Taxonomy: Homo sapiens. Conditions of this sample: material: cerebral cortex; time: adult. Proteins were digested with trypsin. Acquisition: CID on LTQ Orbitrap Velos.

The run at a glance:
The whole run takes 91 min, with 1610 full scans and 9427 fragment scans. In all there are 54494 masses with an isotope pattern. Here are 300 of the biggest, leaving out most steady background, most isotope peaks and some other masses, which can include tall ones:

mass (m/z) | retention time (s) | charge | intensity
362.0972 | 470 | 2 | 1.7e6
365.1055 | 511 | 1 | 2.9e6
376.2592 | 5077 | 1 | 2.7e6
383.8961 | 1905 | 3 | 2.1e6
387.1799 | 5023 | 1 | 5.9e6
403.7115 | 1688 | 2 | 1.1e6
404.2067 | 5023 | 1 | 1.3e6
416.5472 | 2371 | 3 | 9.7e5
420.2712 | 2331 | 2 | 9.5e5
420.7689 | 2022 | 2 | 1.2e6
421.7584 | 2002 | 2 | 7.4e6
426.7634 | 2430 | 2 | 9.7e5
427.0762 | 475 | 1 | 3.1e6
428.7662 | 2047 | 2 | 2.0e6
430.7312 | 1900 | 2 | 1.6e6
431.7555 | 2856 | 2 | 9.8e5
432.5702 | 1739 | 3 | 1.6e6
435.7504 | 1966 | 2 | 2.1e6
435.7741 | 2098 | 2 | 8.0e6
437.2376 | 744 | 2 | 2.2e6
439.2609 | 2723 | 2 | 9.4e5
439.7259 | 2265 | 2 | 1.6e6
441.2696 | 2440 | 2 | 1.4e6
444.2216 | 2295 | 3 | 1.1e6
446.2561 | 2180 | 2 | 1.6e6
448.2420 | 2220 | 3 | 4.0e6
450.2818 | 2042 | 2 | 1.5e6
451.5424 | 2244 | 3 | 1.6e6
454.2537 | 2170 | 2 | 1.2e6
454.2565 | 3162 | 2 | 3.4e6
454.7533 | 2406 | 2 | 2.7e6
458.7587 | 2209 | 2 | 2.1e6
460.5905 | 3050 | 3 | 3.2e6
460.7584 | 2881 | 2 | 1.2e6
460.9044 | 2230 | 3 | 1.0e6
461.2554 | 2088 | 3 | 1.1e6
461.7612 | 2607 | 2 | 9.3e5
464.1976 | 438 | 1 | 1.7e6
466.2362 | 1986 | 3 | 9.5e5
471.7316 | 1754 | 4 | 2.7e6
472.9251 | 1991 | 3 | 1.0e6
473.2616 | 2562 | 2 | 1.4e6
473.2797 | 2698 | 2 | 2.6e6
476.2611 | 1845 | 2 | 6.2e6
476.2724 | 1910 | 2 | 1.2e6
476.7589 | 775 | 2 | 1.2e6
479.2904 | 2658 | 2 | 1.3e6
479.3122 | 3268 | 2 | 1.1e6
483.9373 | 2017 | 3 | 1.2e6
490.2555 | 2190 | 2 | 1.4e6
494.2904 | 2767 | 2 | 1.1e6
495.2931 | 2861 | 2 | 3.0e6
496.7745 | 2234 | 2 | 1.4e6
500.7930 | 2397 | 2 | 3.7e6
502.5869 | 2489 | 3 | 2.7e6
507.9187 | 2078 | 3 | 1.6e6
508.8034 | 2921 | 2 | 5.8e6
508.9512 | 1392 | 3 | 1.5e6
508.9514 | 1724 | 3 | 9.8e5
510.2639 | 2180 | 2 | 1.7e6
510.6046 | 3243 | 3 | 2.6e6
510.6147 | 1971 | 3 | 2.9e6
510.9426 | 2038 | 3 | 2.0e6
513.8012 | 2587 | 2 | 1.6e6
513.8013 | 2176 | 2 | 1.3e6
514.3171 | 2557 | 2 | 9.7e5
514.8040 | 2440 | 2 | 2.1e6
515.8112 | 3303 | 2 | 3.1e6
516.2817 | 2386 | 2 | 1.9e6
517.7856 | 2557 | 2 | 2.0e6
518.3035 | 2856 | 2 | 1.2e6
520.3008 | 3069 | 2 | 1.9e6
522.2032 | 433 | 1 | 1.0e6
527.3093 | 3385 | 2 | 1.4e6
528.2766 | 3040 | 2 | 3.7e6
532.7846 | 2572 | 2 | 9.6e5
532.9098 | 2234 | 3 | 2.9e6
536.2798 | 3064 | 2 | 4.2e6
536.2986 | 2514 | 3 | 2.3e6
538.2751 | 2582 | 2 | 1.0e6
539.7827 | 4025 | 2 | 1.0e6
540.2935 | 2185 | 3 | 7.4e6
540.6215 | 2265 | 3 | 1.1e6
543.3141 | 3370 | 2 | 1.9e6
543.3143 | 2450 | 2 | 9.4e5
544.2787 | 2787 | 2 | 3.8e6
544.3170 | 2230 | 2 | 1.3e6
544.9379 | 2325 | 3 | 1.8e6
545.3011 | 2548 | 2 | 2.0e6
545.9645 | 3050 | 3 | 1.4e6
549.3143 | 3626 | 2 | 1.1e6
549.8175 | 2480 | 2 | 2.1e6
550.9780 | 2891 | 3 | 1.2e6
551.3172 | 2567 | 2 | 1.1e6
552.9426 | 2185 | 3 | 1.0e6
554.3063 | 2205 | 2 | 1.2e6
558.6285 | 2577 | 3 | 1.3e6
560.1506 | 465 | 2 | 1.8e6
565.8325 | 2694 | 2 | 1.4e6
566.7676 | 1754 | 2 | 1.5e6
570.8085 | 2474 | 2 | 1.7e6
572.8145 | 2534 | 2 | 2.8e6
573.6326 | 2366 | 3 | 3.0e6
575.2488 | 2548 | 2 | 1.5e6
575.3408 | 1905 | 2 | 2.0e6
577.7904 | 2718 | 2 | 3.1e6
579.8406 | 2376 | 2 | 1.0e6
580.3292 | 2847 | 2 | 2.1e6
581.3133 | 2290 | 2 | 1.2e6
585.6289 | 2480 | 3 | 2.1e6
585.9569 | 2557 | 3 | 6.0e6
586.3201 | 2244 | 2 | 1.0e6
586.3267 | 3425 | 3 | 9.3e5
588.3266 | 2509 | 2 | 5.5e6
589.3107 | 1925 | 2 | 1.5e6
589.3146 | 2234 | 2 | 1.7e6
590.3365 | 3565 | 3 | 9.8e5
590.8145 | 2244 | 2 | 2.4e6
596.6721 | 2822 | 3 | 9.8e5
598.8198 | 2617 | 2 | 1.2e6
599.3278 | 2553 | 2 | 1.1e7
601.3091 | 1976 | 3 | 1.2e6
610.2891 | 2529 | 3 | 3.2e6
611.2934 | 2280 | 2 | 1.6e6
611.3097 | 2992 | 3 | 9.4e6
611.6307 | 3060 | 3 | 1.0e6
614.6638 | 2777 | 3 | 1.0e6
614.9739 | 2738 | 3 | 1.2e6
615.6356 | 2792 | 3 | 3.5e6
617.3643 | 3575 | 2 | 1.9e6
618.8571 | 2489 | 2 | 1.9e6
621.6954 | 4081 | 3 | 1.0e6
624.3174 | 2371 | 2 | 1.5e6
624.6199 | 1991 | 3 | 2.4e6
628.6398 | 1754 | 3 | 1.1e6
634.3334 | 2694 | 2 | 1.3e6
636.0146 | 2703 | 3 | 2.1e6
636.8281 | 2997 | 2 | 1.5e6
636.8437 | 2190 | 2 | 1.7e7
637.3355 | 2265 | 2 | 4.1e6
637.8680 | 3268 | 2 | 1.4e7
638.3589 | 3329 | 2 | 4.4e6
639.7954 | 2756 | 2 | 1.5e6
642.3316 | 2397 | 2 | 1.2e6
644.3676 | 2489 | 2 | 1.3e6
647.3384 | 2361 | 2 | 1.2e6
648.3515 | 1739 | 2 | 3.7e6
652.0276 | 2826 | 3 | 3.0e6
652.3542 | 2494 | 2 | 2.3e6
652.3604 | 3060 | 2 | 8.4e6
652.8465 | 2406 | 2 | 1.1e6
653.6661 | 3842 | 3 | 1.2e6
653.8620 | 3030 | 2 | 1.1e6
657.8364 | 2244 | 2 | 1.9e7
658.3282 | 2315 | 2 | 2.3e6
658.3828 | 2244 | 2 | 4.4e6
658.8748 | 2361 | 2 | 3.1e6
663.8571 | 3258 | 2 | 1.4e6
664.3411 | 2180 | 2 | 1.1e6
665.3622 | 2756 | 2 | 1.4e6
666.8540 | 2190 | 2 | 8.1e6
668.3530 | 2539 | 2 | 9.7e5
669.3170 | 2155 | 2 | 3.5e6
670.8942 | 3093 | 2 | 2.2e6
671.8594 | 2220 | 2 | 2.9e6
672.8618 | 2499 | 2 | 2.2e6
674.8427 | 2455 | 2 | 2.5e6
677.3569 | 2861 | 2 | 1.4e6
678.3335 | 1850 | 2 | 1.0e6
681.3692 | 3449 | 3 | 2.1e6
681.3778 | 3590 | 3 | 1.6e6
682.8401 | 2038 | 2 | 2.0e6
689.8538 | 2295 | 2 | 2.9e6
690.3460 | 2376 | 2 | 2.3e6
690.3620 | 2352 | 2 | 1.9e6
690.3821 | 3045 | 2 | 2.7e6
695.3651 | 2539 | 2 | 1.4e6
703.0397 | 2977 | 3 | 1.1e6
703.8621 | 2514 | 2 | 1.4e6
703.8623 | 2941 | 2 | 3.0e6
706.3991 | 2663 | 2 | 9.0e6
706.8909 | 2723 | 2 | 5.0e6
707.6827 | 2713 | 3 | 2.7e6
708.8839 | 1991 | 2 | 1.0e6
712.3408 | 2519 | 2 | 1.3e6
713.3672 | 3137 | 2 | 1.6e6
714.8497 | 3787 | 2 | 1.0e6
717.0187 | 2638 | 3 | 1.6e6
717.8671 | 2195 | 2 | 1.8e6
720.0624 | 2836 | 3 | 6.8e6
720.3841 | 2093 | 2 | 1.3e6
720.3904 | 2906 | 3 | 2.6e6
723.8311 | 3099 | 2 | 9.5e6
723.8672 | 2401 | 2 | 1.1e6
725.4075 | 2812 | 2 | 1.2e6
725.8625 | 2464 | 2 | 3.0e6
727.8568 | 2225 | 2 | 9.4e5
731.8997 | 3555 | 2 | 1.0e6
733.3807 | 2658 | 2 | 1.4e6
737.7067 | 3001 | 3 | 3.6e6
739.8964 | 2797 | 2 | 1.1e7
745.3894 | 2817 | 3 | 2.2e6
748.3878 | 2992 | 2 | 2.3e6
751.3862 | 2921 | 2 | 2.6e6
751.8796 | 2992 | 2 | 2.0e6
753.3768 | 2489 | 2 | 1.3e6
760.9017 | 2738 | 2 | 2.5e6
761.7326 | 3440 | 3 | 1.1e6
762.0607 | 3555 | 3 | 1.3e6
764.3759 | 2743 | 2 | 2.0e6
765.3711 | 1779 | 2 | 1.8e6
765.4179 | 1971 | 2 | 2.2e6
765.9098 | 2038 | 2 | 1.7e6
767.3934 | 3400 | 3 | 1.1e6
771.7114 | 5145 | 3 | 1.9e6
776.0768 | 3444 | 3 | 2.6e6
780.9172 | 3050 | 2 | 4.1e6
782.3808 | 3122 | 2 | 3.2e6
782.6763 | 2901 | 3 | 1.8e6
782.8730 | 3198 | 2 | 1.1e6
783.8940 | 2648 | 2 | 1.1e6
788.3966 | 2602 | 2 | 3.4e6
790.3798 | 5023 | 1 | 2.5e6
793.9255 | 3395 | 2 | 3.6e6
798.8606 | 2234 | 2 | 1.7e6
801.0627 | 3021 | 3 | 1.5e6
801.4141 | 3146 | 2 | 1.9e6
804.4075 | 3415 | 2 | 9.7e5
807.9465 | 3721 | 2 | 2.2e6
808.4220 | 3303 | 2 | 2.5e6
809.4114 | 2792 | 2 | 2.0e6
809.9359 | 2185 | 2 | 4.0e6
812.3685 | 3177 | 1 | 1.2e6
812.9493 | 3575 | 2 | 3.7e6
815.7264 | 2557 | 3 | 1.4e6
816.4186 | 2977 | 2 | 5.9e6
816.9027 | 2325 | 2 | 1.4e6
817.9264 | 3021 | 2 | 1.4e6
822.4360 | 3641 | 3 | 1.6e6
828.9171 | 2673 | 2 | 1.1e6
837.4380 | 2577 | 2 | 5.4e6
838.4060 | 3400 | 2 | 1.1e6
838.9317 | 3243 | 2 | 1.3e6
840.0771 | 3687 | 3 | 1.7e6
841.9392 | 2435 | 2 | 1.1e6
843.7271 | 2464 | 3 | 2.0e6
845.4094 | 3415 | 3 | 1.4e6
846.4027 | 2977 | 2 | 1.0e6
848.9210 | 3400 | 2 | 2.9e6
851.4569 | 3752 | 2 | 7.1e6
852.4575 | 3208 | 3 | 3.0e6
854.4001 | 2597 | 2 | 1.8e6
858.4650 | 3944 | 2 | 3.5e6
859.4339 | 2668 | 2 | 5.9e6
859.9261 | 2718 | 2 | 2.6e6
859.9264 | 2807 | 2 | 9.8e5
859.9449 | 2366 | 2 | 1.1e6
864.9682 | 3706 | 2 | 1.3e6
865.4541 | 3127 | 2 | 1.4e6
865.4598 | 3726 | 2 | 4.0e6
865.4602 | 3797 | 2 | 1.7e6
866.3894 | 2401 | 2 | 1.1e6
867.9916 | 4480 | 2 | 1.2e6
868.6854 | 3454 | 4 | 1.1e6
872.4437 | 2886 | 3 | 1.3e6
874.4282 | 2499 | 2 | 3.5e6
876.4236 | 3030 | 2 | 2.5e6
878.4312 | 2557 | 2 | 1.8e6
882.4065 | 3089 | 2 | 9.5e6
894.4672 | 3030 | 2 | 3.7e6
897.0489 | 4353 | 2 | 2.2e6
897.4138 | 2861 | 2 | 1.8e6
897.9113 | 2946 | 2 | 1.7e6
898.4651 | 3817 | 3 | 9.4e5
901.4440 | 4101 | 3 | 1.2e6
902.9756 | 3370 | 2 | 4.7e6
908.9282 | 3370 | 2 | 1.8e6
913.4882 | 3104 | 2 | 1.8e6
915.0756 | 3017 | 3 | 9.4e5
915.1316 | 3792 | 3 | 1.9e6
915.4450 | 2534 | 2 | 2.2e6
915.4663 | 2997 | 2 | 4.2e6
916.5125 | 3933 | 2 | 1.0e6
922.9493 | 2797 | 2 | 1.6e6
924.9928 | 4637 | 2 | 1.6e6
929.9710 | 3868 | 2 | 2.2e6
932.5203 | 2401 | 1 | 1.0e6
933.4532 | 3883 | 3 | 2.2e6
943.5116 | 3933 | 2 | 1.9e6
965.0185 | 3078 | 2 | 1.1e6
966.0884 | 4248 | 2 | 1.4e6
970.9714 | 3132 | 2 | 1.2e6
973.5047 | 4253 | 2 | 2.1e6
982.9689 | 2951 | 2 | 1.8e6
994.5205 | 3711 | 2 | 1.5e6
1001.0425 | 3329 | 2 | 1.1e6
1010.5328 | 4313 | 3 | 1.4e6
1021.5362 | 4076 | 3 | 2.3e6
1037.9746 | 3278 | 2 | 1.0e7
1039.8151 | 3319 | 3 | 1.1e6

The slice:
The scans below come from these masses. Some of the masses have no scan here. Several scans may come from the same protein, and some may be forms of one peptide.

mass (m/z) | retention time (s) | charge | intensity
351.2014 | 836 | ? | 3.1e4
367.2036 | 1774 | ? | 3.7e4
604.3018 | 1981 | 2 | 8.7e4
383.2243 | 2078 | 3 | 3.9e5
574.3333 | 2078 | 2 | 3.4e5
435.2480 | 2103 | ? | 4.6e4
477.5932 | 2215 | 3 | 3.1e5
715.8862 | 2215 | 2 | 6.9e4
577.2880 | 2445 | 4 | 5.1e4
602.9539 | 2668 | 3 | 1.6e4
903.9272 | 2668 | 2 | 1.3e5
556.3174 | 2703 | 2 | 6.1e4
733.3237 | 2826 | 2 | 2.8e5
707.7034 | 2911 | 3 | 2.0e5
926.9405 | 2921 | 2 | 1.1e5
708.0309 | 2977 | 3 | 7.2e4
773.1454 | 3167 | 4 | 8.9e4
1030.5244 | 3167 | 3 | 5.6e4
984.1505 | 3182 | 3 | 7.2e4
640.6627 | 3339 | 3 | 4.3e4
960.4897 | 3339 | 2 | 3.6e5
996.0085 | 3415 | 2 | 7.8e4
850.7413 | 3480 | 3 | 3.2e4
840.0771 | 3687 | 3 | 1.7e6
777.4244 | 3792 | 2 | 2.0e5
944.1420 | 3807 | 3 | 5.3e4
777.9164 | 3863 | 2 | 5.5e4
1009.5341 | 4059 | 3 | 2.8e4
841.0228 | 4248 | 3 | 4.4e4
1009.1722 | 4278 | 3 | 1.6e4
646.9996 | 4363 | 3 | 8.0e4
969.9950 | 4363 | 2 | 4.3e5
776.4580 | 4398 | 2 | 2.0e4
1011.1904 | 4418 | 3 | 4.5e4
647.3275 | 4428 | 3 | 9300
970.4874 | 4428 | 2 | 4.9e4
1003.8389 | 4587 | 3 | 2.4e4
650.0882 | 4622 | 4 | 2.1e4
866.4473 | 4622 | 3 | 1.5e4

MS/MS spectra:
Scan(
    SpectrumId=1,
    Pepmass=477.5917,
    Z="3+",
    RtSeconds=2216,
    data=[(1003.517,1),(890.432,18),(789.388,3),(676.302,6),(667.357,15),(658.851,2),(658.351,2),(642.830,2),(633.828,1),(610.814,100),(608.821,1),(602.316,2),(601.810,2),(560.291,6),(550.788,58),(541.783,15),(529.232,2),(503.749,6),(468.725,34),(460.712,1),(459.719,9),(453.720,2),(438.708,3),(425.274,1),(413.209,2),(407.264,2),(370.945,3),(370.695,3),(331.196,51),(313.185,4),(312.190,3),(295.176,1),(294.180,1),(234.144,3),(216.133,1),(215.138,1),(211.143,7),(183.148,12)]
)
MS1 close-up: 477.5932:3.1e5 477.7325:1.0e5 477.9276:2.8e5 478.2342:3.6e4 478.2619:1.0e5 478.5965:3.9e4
Candidates:
1. PITIFQERDPSK - firm
Ion assignments:
610.81 y10++
550.79 b9++
331.20 y3
541.78 b9-H2O++
667.36 y11++
183.15 a2
211.14 b2
560.29 y9++
503.75 y8++
313.19 y3-H2O
312.19 b3
234.14 y2
602.32 y10-H2O++ isotope
601.81 y10-H2O++
407.26 b4-H2O
642.83 b11++
529.23 internal QERD
658.85 y11-H2O++ isotope
658.35 y11-H2O++
294.18 b3-H2O
425.27 b4
633.83 b11-H2O++
216.13 y2-H2O
215.14 internal IT

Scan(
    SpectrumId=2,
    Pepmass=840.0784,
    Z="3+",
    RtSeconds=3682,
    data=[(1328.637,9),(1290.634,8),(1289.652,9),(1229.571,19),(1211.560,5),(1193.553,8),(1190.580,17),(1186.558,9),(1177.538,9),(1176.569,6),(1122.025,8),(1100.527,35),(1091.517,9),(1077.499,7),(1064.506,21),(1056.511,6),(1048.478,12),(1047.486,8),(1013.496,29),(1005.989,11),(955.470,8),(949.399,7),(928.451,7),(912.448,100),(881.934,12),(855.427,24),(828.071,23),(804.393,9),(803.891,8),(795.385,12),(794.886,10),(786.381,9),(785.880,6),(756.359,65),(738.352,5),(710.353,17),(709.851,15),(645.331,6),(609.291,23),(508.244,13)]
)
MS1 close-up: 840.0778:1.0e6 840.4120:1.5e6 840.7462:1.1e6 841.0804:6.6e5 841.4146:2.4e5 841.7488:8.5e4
Candidates:
1. IKWGDAGAEYVVESTGVFTTMEK - firm
Ion assignments:
912.45 y8
756.36 y6
1100.53 y10
1013.50 y9
855.43 y7
609.29 y5
1229.57 y11
1190.58 b11
710.35 b13++ isotope
709.85 b13++
508.24 y4
795.39 b15-H2O++ isotope
881.93 b17++
1005.99 b19++
794.89 b15-H2O++
1091.52 b10
1186.56 b22++
1289.65 b12
1328.64 y12
804.39 b15++ isotope
955.47 b18++
803.89 b15++
928.45 b9
1056.51 b20++
645.33 b12++
1211.56 y11-H2O
738.35 y6-H2O

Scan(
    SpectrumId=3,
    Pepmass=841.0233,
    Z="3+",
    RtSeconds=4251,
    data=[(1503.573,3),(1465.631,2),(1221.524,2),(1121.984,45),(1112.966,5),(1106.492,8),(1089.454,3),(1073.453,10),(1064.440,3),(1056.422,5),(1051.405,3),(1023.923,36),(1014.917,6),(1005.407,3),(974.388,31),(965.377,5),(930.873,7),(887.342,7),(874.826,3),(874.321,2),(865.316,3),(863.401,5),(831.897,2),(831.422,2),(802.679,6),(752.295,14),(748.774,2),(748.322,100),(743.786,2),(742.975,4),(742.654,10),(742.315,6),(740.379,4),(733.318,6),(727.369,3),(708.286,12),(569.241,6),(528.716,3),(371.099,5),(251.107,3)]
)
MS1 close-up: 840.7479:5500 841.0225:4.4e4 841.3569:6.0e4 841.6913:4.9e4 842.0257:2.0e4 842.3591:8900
Candidates:
1. DYPVVSIEDPFDQDDWAAWSK, carrying a calcium ion in place of two protons (+37.947 Da) at an undetermined site - good
Ion assignments:
748.32 y19+++
1121.98 y19++
1023.92 y17++
974.39 y16++
1073.45 y18++
1106.49 y9
930.87 y15++
1014.92 y17-H2O++
802.68 y20+++
733.32 y12++
1112.97 y19-H2O++
965.38 y16-H2O++
1056.42 b9
863.40 y7
865.32 y14-H2O++
251.11 a2
1089.45 y9-NH3
874.83 y14++ isotope
1064.44 y18-H2O++
874.32 y14++
1221.52 y10
1465.63 y12

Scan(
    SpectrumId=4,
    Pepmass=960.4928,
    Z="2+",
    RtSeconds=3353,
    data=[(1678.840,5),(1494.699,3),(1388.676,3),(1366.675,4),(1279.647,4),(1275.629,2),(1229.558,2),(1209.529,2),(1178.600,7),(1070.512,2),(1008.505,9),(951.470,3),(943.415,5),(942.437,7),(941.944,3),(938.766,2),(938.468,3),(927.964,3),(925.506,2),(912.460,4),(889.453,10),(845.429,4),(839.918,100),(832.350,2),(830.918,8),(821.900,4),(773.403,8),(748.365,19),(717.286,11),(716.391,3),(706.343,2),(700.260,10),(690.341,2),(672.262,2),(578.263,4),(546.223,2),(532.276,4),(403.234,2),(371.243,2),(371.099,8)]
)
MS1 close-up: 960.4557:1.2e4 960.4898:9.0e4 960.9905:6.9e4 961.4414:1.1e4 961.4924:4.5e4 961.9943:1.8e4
Candidates:
1. AAVPSGASTGIYEALELRD - firm
Ion assignments:
839.92 y16++
889.45 y17++
1008.51 y8
830.92 y16-H2O++
1178.60 y10
1678.84 y16
845.43 y7
1366.68 y12
532.28 y4
1279.65 y11
716.39 y6
951.47 parent-H2O++
1275.63 b14
403.23 y3

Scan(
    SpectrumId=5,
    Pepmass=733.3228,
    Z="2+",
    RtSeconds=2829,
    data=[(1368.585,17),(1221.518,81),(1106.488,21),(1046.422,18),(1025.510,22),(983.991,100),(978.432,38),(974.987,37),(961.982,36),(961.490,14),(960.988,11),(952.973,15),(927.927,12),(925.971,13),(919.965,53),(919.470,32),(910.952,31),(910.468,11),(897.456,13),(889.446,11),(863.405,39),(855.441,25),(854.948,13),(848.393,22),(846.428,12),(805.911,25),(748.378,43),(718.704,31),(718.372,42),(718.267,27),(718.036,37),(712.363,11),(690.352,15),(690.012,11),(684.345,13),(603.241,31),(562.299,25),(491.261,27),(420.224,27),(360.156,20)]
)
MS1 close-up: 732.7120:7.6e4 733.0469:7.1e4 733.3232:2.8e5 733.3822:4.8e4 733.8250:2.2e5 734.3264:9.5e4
Relative to scan 3, the neutral mass is about 1055.42 Da lighter. Recurring here: that scan's y7, y9 and y10.
Candidates:
1. PFDQDDWAAWSK - firm
Ion assignments:
1221.52 y10
748.38 y6
863.41 y7
978.43 y8
603.24 b5
491.26 y4
420.22 y3
718.27 b6
562.30 y5
1106.49 y9
360.16 b3
1046.42 b9
1368.59 y11

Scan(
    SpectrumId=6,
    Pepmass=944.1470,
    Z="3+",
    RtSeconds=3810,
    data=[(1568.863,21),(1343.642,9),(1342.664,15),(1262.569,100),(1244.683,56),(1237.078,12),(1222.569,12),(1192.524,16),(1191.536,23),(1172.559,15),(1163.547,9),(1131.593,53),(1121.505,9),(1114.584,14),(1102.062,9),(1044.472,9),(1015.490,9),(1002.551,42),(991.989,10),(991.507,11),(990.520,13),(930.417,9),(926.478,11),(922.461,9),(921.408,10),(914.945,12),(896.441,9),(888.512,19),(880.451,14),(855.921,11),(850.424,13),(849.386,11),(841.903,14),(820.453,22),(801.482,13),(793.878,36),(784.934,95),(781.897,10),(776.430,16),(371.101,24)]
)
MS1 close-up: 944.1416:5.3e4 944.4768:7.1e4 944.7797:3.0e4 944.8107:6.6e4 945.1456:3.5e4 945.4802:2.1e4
Candidates:
1. KDATNVGDEGGFAPNILENSEALELVK - good
Ion assignments:
1262.57 b13
784.93 y14++
1244.68 y11
1131.59 y10
1002.55 y9
793.88 b16++
1191.54 b12
820.45 y15++
1568.86 y14
888.51 y8
776.43 y14-NH3++
1342.66 b26++
841.90 b17-NH3++
1114.58 y10-NH3
801.48 y7
850.42 b17++
914.95 b18++
1044.47 b11
1015.49 b20++
930.42 b9
1163.55 b23-NH3++

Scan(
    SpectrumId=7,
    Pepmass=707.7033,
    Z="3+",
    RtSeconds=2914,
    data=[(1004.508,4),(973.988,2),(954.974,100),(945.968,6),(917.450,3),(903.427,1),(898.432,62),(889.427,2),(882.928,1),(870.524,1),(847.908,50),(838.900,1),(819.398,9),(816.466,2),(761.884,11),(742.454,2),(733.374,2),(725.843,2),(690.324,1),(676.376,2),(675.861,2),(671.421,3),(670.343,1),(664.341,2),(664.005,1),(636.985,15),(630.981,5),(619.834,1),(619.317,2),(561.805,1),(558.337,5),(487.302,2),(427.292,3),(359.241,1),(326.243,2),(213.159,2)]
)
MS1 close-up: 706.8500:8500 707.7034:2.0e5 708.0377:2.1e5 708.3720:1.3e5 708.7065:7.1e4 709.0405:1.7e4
Candidates:
1. IVITGDGDIDHDQALAQAIR - firm
Ion assignments:
954.97 y18++
898.43 y17++
847.91 y16++
636.99 y18+++
761.88 y14++
819.40 y15++
945.97 y18-H2O++
558.34 y5
1004.51 y19++
671.42 y6
917.45 b18++
427.29 b4
675.86 y12++
213.16 b2
889.43 y17-H2O++
619.32 y11++
326.24 b3
487.30 y4
725.84 b14++
973.99 b19++
742.45 y7
733.37 y13++
690.32 b13++
561.81 y10++
838.90 y16-H2O++
870.52 y8
359.24 y3

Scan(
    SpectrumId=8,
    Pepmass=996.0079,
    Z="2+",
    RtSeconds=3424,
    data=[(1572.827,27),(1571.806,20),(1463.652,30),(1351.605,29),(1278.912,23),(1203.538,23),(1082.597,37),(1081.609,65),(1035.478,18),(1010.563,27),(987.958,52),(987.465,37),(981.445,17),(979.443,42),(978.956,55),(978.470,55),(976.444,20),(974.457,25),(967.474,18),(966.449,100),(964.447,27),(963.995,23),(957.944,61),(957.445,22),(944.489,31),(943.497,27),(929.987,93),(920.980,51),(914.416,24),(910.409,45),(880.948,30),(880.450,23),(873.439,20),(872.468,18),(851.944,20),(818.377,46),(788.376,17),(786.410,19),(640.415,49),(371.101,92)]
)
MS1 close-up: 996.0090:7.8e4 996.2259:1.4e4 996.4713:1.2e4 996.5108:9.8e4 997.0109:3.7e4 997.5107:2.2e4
Candidates:
1. RVIISAPSADAPM(+15.99)FVMGVN - good
Ion assignments:
929.99 b18++
1081.61 b11
920.98 b18-H2O++
640.42 b6
910.41 y8
880.95 b17++ isotope
1351.61 y13
1010.56 b10
880.45 b17++
1571.81 b15
851.94 b16++
786.41 b15++
981.45 y9

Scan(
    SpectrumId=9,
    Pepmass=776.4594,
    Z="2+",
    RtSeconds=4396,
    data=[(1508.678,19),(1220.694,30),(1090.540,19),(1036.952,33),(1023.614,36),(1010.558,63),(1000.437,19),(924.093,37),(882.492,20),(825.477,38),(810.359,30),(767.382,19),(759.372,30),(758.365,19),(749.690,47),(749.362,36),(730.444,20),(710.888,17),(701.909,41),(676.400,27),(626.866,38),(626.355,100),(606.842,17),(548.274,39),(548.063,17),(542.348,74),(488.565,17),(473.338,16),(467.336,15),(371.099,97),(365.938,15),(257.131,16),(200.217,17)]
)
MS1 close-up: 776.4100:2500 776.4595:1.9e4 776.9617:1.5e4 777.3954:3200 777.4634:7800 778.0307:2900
Candidates:
1. VAVLGASGGIGQPLSLL - good
Ion assignments:
542.35 y5
1010.56 b12
825.48 b10
1220.69 b14
882.49 b11

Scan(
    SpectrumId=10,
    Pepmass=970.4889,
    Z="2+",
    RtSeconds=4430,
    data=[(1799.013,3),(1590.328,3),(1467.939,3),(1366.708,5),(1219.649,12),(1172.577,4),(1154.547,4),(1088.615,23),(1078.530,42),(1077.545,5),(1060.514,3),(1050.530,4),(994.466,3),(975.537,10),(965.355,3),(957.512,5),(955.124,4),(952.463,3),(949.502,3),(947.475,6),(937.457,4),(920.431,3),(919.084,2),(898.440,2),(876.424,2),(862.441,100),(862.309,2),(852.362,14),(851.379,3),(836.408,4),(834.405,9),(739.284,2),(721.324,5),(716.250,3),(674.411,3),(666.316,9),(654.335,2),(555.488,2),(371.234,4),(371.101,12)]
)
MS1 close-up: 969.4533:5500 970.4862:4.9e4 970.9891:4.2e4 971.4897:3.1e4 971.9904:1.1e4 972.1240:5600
Candidates:
1. LAMQ(+0.98)EFMILPVGAESFR - good
Ion assignments:
862.44 y8
1078.53 b9
1088.62 y10
852.36 b7
1219.65 y11
975.54 y9
666.32 y6
957.51 y9-H2O
721.32 b6
1366.71 y12
1050.53 a9
1060.51 b9-H2O

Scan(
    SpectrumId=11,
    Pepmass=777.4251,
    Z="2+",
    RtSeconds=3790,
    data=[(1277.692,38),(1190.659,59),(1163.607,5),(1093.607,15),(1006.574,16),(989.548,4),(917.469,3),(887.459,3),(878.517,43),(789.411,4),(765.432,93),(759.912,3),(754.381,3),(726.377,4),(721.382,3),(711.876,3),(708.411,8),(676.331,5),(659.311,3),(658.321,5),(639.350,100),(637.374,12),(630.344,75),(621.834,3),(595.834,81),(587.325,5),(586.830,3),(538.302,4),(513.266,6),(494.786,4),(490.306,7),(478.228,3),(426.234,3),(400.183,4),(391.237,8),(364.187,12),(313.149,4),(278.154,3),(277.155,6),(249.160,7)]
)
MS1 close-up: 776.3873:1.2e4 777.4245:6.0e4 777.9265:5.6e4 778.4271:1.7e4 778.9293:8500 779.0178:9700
Candidates:
1. LYSPSQIGAFVLMK - firm
Ion assignments:
639.35 y12++
765.43 y7
595.83 y11++
630.34 y12-H2O++
1190.66 y11
878.52 y8
1277.69 y12
1006.57 y9
1093.61 y10
364.19 b3
637.37 y5
391.24 y3
708.41 y6
249.16 a2
490.31 y4
277.16 b2
587.33 y11-NH3++
658.32 b6-H2O
676.33 b6
1163.61 b11
538.30 y10-H2O++
989.55 y9-NH3
789.41 b7
313.15 internal PSQ
400.18 internal SPSQ
917.47 b9
278.15 y2
426.23 internal PSQI
711.88 y13-H2O++
586.83 y11-H2O++

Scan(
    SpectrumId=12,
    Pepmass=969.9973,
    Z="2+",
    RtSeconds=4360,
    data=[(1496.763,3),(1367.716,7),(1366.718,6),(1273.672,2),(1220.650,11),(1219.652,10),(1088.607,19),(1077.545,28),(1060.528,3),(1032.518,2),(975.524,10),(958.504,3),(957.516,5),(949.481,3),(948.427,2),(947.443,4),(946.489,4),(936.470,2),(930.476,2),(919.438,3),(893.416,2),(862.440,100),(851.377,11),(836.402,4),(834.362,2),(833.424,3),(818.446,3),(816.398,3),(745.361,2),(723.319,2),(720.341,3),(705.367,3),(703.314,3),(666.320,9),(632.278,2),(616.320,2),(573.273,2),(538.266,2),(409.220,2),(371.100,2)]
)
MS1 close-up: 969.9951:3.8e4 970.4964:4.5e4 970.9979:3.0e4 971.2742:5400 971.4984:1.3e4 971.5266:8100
Compared with scan 10, this peptide measures about 0.98 Da lighter. The peaks in common include that scan's y6, y8, y9, y10, y11 and y12. Moved by the same mass: scan 10's b6 to 720.34, b7 to 851.38, b9 to 1077.55.
Candidates:
1. LAMQEFMILPVGAESFR - firm
Ion assignments:
862.44 y8
1077.55 b9
1088.61 y10
1220.65 y11 isotope
851.38 b7
1219.65 y11
975.52 y9
666.32 y6
1367.72 y12 isotope
1366.72 y12
957.52 y9-H2O
947.44 b8-NH3
720.34 b6
958.50 y9-NH3
1060.53 b9-NH3
703.31 b6-NH3
409.22 y3
1273.67 b11
538.27 y4
834.36 b7-NH3
573.27 b5

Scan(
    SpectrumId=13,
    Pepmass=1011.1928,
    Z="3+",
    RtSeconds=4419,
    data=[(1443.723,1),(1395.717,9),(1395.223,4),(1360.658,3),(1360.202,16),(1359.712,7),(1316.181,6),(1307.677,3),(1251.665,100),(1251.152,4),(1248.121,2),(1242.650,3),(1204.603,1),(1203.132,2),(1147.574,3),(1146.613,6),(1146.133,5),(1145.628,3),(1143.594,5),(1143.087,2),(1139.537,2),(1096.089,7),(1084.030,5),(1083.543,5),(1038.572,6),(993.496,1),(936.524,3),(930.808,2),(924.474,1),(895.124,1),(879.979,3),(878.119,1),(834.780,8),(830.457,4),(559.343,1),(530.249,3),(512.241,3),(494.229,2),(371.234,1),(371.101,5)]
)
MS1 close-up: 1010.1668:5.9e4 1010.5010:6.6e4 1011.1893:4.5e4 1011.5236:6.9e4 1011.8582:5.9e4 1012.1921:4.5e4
Candidates:
1. ELASQ(+0.98)PDVDGFLVGGASLKPEFVDIIN(+0.98)AK - good
Ion assignments:
1251.67 y24++
1360.20 y26++ isotope
1395.72 y27++ isotope
1359.71 y26++
1096.09 y21++
1316.18 y25++
1038.57 y20++
1146.61 y10
1146.13 y22++ isotope
1395.22 y27++
830.46 y16++
512.24 b5-H2O
879.98 y17++
1145.63 y22++
1242.65 y24-H2O++
1307.68 y25-NH3++
936.52 y18++
530.25 b5
1203.13 y23++
559.34 y5

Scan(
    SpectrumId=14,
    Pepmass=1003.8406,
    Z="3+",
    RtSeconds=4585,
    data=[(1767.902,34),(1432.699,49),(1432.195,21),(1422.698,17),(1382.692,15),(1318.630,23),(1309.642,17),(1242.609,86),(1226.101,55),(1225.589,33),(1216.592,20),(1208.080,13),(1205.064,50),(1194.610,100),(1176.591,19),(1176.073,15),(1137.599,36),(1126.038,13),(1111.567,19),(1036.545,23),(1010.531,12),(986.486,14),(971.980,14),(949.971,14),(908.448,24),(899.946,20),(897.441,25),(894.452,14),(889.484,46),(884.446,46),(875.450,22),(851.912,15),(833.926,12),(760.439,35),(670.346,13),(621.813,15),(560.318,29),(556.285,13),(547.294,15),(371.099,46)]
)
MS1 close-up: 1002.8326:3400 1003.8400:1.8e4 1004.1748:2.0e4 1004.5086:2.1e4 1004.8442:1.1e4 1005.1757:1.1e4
Candidates:
1. SGERQPIQ(+0.98)ITMPFTDIGTFETVWQVK - tentative
2. SGERQ(+0.98)PIQITMPFTDIGTFETVWQVK - tentative
Localization is not certain.
Ion assignments under the best match:
1194.61 y10
1242.61 b11
1226.10 b22++ isotope
1432.70 b25++ isotope
884.45 y15++
889.48 y7
1137.60 y9
760.44 y6
1767.90 y15
1225.59 b22++
560.32 y4
897.44 b8
908.45 b16++
1318.63 b23++
1036.55 y8
875.45 y15-H2O++
1432.20 b25++
899.95 b16-NH3++
1216.59 b22-H2O++
1176.59 y10-H2O
1111.57 b10
1422.70 y12
1309.64 b23-H2O++
851.91 b15++
621.81 b11++
547.29 b10-H2O++
1176.07 b21++
1382.69 b24++
949.97 y16++
556.29 b10++
670.35 b12++
1010.53 b9

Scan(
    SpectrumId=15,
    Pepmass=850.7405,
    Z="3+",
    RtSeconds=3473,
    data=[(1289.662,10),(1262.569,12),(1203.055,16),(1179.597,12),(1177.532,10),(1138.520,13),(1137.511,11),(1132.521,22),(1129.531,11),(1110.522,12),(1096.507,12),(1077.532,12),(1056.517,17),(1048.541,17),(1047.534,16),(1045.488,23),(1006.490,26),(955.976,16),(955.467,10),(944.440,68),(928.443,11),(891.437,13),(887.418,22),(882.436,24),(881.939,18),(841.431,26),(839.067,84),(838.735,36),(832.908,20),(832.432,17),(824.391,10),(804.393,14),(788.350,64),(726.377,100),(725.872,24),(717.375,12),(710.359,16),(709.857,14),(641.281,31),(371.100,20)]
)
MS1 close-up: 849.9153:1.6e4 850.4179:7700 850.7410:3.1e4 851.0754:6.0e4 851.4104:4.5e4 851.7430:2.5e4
Candidates:
1. IKWGDAGAEYVVESTGVFTTM(+31.99)EK - speculative
Ion assignments:
944.44 y8
788.35 y6
641.28 y5
882.44 b17++ isotope
1045.49 y9
887.42 y7
1132.52 y10
881.94 b17++
1056.52 b20++
710.36 b7-H2O
955.98 b18++ isotope
709.86 b13++
1129.53 b21-NH3++
1289.66 b12
955.47 b18++

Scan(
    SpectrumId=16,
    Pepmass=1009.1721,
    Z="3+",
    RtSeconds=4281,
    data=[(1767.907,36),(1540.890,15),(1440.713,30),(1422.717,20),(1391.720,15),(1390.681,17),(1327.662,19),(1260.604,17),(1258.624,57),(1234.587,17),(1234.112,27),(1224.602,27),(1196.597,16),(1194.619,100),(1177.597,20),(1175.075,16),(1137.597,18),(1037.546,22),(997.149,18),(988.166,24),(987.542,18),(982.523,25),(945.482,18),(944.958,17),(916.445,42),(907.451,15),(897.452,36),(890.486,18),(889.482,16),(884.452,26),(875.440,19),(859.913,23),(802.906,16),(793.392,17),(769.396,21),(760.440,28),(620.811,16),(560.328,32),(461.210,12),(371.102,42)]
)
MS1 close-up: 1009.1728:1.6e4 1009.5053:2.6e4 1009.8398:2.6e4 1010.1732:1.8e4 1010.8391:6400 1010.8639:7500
Candidates:
1. SGERQ(+0.98)PIQITM(+15.99)PFTDIGTFETVWQVK - fair
2. SGERQPIQ(+0.98)ITM(+15.99)PFTDIGTFETVWQVK - speculative
Localization is not certain.
Ion assignments under the best match:
1194.62 y10
1258.62 b11
916.45 b16++
897.45 b8
1767.91 y15
560.33 y4
760.44 y6
1234.11 y21++
1224.60 b22-H2O++
884.45 y15++
859.91 b15++
769.40 b7
1177.60 y10-NH3
1422.72 y12
875.44 y15-H2O++
1137.60 y9
890.49 y7 isotope
944.96 b17++
1390.68 b24++
793.39 b14-H2O++
889.48 y7
1175.08 b21-H2O++
620.81 b11-H2O++
907.45 b16-H2O++

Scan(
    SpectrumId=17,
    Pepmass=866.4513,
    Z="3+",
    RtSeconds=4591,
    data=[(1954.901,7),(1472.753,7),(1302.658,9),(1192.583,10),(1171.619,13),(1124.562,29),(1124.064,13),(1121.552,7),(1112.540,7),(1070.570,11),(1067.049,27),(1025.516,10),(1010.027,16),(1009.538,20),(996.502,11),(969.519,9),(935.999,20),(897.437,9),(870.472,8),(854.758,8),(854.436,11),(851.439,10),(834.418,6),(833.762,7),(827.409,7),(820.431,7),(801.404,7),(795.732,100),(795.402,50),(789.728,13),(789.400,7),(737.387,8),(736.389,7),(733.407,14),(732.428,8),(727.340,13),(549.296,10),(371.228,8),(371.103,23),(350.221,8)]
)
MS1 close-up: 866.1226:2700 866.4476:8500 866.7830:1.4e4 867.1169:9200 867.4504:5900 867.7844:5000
Candidates:
1. VIHDN(+0.98)FGIVEGLMTTVHAITATQ(+0.98)K - good
Ion assignments:
795.73 y22+++
1124.56 y21++
1067.05 y20++
1009.54 y19++
936.00 y18++
733.41 y7
1171.62 y11
727.34 b6
1070.57 y10
996.50 b9
549.30 y5
969.52 y9
1302.66 y12
897.44 b8
350.22 b3
870.47 y8
1472.75 y14
801.40 y15++

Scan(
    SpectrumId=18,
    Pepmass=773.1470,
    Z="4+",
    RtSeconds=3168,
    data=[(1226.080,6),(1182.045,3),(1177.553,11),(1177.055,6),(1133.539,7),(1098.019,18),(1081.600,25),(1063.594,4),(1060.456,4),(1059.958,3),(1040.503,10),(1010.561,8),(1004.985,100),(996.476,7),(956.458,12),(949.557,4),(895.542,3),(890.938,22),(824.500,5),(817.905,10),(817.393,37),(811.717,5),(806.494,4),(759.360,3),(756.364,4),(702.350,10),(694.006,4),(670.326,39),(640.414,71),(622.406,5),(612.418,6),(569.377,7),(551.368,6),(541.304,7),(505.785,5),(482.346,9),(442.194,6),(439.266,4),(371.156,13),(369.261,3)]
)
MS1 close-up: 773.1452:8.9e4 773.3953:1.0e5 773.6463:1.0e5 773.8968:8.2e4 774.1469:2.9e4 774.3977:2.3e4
Against scan 8, the neutral mass is about 1098.56 Da heavier. Shared peaks include that scan's b6, b10 and b11.
Candidates:
1. RVIISAPSADAPMFVMGVNHEKYDNSLK - firm
Ion assignments:
1004.99 y17++
640.41 b6
670.33 y17+++
1081.60 b11
890.94 y15++
1098.02 y19++
371.16 internal PSAD
956.46 y16++
1177.55 y21++ isotope
702.35 y12++
1040.50 y18++
482.35 b4
1010.56 b10
569.38 b5
541.30 b11++
996.48 y17-NH3++
612.42 a6
1177.06 y21++
442.19 internal PSADA
551.37 b5-H2O
824.50 b8
622.41 b6-H2O
505.79 b10++
694.01 y18+++
439.27 b9-H2O++
806.49 b8-H2O
1063.59 b11-H2O
759.36 y13-NH3++
895.54 b9
369.26 b3

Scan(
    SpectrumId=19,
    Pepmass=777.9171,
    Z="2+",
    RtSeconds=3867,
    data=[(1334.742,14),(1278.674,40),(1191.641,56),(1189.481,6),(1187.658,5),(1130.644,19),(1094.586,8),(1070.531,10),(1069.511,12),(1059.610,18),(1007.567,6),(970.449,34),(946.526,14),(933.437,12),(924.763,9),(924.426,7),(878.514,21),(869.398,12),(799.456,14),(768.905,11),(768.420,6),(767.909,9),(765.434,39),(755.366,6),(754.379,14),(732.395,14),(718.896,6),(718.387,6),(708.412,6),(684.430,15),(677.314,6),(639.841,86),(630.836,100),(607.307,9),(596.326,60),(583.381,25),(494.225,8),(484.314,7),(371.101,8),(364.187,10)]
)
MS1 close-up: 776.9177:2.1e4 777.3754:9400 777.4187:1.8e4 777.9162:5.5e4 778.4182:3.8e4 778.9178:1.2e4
Relative to scan 11, this peptide measures about 0.98 Da heavier. Recurring here: scan 11's b3, y6, y7 and y8. Moved by the same mass, divided by the ion's charge: that scan's b6 to 677.31, y9 to 1007.57, y10 to 1094.59, y11 to 1191.64, y11++ to 596.33.
Candidates:
1. LYSPSQ(+0.98)IGAFVLMK - firm
Ion assignments:
630.84 y12-H2O++
639.84 y12++
596.33 y11++
1191.64 y11
1278.67 y12
765.43 y7
878.51 y8
768.91 parent-H2O++
364.19 b3
1094.59 y10
1007.57 y9
708.41 y6
677.31 b6

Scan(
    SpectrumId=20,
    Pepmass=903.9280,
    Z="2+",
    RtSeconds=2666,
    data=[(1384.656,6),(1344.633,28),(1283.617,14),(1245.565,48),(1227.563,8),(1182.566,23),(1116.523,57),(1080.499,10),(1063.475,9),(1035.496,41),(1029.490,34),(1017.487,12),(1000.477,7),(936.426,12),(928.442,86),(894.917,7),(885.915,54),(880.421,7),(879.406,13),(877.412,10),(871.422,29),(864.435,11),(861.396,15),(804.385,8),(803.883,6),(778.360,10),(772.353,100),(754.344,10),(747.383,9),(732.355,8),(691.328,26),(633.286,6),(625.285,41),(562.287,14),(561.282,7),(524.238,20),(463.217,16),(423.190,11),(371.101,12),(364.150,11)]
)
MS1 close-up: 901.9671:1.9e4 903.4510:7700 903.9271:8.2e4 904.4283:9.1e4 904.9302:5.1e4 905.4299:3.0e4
Candidates:
1. AEYVVESTGVFTTM(+15.99)EK - firm
Ion assignments:
772.35 y6
928.44 y8
1116.52 y10
1245.57 y11
1035.50 b10
625.29 y5
1029.49 y9
871.42 y7
1344.63 y12
691.33 b6
1182.57 b11
524.24 y4
463.22 b4
861.40 b8-H2O
1283.62 b12
562.29 b5
879.41 b8
936.43 b9
1017.49 b10-H2O
364.15 b3
423.19 y3
778.36 b7
754.34 y6-H2O
804.39 y14++ isotope
1227.56 y11-H2O
894.92 parent-H2O++
803.88 y14++
1384.66 b13

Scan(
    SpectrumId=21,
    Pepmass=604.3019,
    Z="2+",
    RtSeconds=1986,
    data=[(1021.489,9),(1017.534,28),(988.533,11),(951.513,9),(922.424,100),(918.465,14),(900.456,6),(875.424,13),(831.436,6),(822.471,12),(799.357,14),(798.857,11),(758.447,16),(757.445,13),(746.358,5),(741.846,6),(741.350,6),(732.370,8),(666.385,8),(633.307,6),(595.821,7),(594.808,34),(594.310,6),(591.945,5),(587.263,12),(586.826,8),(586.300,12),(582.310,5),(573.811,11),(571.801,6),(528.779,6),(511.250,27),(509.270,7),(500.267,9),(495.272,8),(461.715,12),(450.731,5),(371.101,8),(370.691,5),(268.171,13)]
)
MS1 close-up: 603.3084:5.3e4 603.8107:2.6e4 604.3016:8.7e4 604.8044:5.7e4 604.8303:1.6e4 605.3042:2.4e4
Candidates:
1. VSVPTHPEAVGD - good
Ion assignments:
922.42 y9
1017.53 b10
511.25 y10++
918.47 b9
461.72 y9++
587.26 y6
1021.49 y10
500.27 b10-H2O++
509.27 b10++
528.78 b11-H2O++
900.46 b9-H2O
450.73 b9-H2O++

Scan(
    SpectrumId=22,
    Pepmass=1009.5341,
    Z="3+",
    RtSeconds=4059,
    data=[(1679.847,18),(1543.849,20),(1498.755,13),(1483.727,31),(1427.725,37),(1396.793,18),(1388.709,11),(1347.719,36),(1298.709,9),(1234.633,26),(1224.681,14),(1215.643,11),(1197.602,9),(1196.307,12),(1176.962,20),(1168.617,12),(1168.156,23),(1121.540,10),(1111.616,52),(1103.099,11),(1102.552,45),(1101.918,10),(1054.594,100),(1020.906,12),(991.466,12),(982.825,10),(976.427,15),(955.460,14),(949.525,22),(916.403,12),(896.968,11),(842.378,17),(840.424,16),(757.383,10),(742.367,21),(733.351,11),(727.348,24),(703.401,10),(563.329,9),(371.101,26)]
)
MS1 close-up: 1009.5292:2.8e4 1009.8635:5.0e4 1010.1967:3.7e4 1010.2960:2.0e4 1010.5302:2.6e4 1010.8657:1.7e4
Candidates:
1. HIAQLAGN(+0.98)SDLILPVPAFNVIN(+0.98)GGSHAGNK - fair
Ion assignments:
1102.55 y22-NH3++
1427.73 b14-NH3
1347.72 b13
1483.73 y15
1234.63 b12
727.35 y8
742.37 y15++
1543.85 b15
1679.85 y17
842.38 y9
840.42 y17++
955.46 y10
1168.62 y23++
733.35 y15-H2O++
1388.71 y28++
896.97 y18++
1121.54 b11
563.33 b5

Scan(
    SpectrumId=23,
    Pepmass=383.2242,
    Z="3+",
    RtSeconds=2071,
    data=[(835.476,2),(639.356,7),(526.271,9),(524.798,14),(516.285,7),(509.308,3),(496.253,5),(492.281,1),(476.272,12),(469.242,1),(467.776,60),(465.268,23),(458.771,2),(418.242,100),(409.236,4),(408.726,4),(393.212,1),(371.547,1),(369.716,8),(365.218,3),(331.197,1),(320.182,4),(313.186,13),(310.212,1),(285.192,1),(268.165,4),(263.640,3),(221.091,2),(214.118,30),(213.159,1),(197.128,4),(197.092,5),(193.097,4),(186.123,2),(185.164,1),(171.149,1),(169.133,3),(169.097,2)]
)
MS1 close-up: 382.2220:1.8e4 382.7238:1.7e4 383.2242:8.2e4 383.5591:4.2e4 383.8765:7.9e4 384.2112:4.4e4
Candidates:
1. VNVPVIGGHAGK - firm
Ion assignments:
418.24 y9++
467.78 y10++
214.12 b2
524.80 y11++
313.19 b3
526.27 y6
369.72 y8++
639.36 y7
516.29 y11-NH3++
197.09 b2-NH3
320.18 y7++
197.13 internal VP
509.31 b5
169.13 internal VP-CO
263.64 y6++
186.12 a2
835.48 y9
185.16 internal VI-CO
393.21 b4-NH3
492.28 b5-NH3
285.19 a3
310.21 internal PVI
213.16 internal VI

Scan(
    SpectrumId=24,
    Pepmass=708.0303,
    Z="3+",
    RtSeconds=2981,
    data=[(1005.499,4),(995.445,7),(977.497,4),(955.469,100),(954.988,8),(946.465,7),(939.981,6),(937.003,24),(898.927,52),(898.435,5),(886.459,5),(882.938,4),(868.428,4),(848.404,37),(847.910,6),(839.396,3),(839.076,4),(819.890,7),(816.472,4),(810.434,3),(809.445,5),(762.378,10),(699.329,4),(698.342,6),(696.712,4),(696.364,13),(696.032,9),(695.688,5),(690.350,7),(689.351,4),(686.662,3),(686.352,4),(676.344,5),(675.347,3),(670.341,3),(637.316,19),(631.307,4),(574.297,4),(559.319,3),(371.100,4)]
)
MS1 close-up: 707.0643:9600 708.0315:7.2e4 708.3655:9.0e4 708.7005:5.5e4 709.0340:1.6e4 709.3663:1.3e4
Against scan 7, this peptide measures about 0.98 Da heavier. Shifted by that mass, divided by the ion's charge: scan 7's y5 to 559.32, y14++ to 762.38, y15++ to 819.89, y16++ to 848.40, y17++ to 898.93.
Candidates:
1. IVITGDGDIDHDQALAQ(+0.98)AIR - fair
2. IVITGDGDIDHDQ(+0.98)ALAQAIR - speculative
Localization is not certain.
Ion assignments under the best match:
955.47 y18++
898.93 y17++
848.40 y16++
637.32 y18+++
762.38 y14++
819.89 y15++
946.47 y18-H2O++
670.34 y19+++
839.40 y16-H2O++
559.32 y5

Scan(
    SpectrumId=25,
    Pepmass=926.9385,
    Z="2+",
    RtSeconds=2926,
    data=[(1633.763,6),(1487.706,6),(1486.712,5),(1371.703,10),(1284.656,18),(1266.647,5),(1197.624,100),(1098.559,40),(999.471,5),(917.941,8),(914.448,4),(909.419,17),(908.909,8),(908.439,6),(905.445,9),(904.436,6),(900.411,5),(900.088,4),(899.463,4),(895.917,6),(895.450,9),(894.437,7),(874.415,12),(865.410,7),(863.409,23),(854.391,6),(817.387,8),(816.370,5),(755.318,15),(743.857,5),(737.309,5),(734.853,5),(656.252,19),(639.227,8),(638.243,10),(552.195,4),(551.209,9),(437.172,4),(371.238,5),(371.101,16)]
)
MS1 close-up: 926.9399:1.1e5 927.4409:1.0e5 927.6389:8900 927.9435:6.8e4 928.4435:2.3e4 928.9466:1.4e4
Candidates:
1. GILGYTEHQVVSSDFNS - firm
Ion assignments:
1197.62 b11
1098.56 b10
656.25 y6
1284.66 b12
755.32 y7
874.42 b16++
638.24 y6-H2O
1371.70 b13
551.21 y5-H2O
639.23 y6-NH3
917.94 parent-H2O++
817.39 b15++
865.41 b16-H2O++
1633.76 b15
1487.71 b14 isotope
854.39 y8
1266.65 b12-H2O
743.86 b14++
737.31 y7-H2O
1486.71 b14
734.85 b14-H2O++
999.47 b9
552.20 y5-NH3

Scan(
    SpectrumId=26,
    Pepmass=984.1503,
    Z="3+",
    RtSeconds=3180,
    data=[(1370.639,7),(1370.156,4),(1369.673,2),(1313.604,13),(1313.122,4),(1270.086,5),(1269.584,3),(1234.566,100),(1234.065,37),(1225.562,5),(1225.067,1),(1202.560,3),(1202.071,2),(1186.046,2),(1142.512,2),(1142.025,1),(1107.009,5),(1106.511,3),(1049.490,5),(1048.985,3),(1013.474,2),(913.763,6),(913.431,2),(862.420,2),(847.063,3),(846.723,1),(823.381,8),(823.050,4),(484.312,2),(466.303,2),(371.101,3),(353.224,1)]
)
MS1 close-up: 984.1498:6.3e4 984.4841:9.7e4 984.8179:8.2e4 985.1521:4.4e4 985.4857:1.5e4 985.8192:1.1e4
Candidates:
1. VIISAPSADAPMFVM(+15.99)GVN(+0.98)HEKYDNSLK - speculative
2. VIISAPSADAPM(+15.99)FVMGVNHEKYDN(+0.98)SLK - speculative
3. VIISAPSADAPM(+15.99)FVMGVN(+0.98)HEKYDNSLK - speculative
Localization is not certain.
Ion assignments under the best match:
1234.57 y22++ isotope
1234.07 y22++
1270.09 y23++ isotope
1049.49 y18++ isotope
1225.56 y22-NH3++
1107.01 y19++ isotope
1048.99 y18++
1106.51 y19++
1269.58 y23++
484.31 b5
1013.47 y17++
1202.07 y22-CH4SO++
913.43 y25+++
466.30 b5-H2O
1225.07 y22-H2O++
1142.03 y20++

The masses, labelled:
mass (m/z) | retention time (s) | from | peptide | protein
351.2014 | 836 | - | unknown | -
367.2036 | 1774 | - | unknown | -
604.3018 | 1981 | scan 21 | VSVPTHPEAVGD | VCAN
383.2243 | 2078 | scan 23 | VNVPVIGGHAGK | MDH2
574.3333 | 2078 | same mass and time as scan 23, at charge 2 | VNVPVIGGHAGK | MDH2
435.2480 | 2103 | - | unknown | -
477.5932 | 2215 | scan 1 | PITIFQERDPSK | GAPDH
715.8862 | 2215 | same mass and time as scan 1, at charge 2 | PITIFQERDPSK | GAPDH
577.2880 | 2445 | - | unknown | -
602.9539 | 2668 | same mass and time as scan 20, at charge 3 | AEYVVESTGVFTTM(+15.99)EK | GAPDH
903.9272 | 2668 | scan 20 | AEYVVESTGVFTTM(+15.99)EK | GAPDH
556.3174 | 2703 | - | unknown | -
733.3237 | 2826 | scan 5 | PFDQDDWAAWSK | ENO2
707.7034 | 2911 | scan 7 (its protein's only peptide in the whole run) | IVITGDGDIDHDQALAQAIR | EPB41L2 (rests on one peptide)
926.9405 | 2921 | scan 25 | GILGYTEHQVVSSDFNS | GAPDH
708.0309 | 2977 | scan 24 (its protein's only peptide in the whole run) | IVITGDGDIDHDQALAQ(+0.98)AIR (site uncertain) | EPB41L2 (rests on one peptide)
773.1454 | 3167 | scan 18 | RVIISAPSADAPMFVMGVNHEKYDNSLK | GAPDH
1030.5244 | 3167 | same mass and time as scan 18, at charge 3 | RVIISAPSADAPMFVMGVNHEKYDNSLK | GAPDH
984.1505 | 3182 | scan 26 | VIISAPSADAPMFVM(+15.99)GVN(+0.98)HEKYDNSLK (only a guess) | GAPDH, if the peptide is right
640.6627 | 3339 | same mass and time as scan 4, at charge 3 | AAVPSGASTGIYEALELRD | ENO2 (or a close relative)
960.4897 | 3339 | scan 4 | AAVPSGASTGIYEALELRD | ENO2 (or a close relative)
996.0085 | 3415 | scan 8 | RVIISAPSADAPM(+15.99)FVMGVN | GAPDH
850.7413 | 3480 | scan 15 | IKWGDAGAEYVVESTGVFTTM(+31.99)EK (only a guess) | GAPDH, if the peptide is right
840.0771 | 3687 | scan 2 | IKWGDAGAEYVVESTGVFTTMEK | GAPDH
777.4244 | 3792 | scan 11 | LYSPSQIGAFVLMK | HSPA9
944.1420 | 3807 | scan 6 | KDATNVGDEGGFAPNILENSEALELVK | ENO2
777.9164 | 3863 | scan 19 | LYSPSQ(+0.98)IGAFVLMK | HSPA9
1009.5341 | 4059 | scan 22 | HIAQLAGN(+0.98)SDLILPVPAFNVIN(+0.98)GGSHAGNK (uncertain) | ENO2, if the peptide is right
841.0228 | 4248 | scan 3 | DYPVVSIEDPFDQDDWAAWSK, carrying a calcium ion in place of two protons (+37.947 Da) at an undetermined site | ENO2
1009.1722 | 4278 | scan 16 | SGERQ(+0.98)PIQITM(+15.99)PFTDIGTFETVWQVK (site uncertain) | CNRIP1
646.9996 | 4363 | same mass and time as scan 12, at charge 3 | LAMQEFMILPVGAESFR | ENO2
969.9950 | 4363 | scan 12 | LAMQEFMILPVGAESFR | ENO2
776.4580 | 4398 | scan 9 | VAVLGASGGIGQPLSLL | MDH2
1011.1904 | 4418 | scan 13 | ELASQ(+0.98)PDVDGFLVGGASLKPEFVDIIN(+0.98)AK | TPI1
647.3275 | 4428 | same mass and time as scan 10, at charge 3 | LAMQ(+0.98)EFMILPVGAESFR | ENO2
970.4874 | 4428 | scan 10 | LAMQ(+0.98)EFMILPVGAESFR | ENO2
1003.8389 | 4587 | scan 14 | SGERQPIQ(+0.98)ITMPFTDIGTFETVWQVK (site uncertain) | CNRIP1
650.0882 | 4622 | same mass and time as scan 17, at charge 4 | VIHDN(+0.98)FGIVEGLMTTVHAITATQ(+0.98)K | GAPDH
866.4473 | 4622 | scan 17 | VIHDN(+0.98)FGIVEGLMTTVHAITATQ(+0.98)K | GAPDH

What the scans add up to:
- Scans 1, 2, 8, 17, 18, 20 and 25: 7 peptides of Glyceraldehyde-3-phosphate dehydrogenase (GAPDH, P04406). These scans cover residues 73-107, 118-145, 163-186 and 272-288 of its 335 residues. Scans 15 and 26 may belong here too.
- Scans 3, 4, 5, 6, 10 and 12: 5 peptides of Gamma-enolase (ENO2, P09104). These scans cover residues 33-51, 163-179, 202-228 and 286-306 of its 434 residues. 1 of the peptides could also come from a close relative. Scan 22 may belong here too.
- Scans 9 and 23: 2 peptides of Malate dehydrogenase, mitochondrial (MDH2, P40926). These scans cover residues 27-43 and 192-203 of its 338 residues.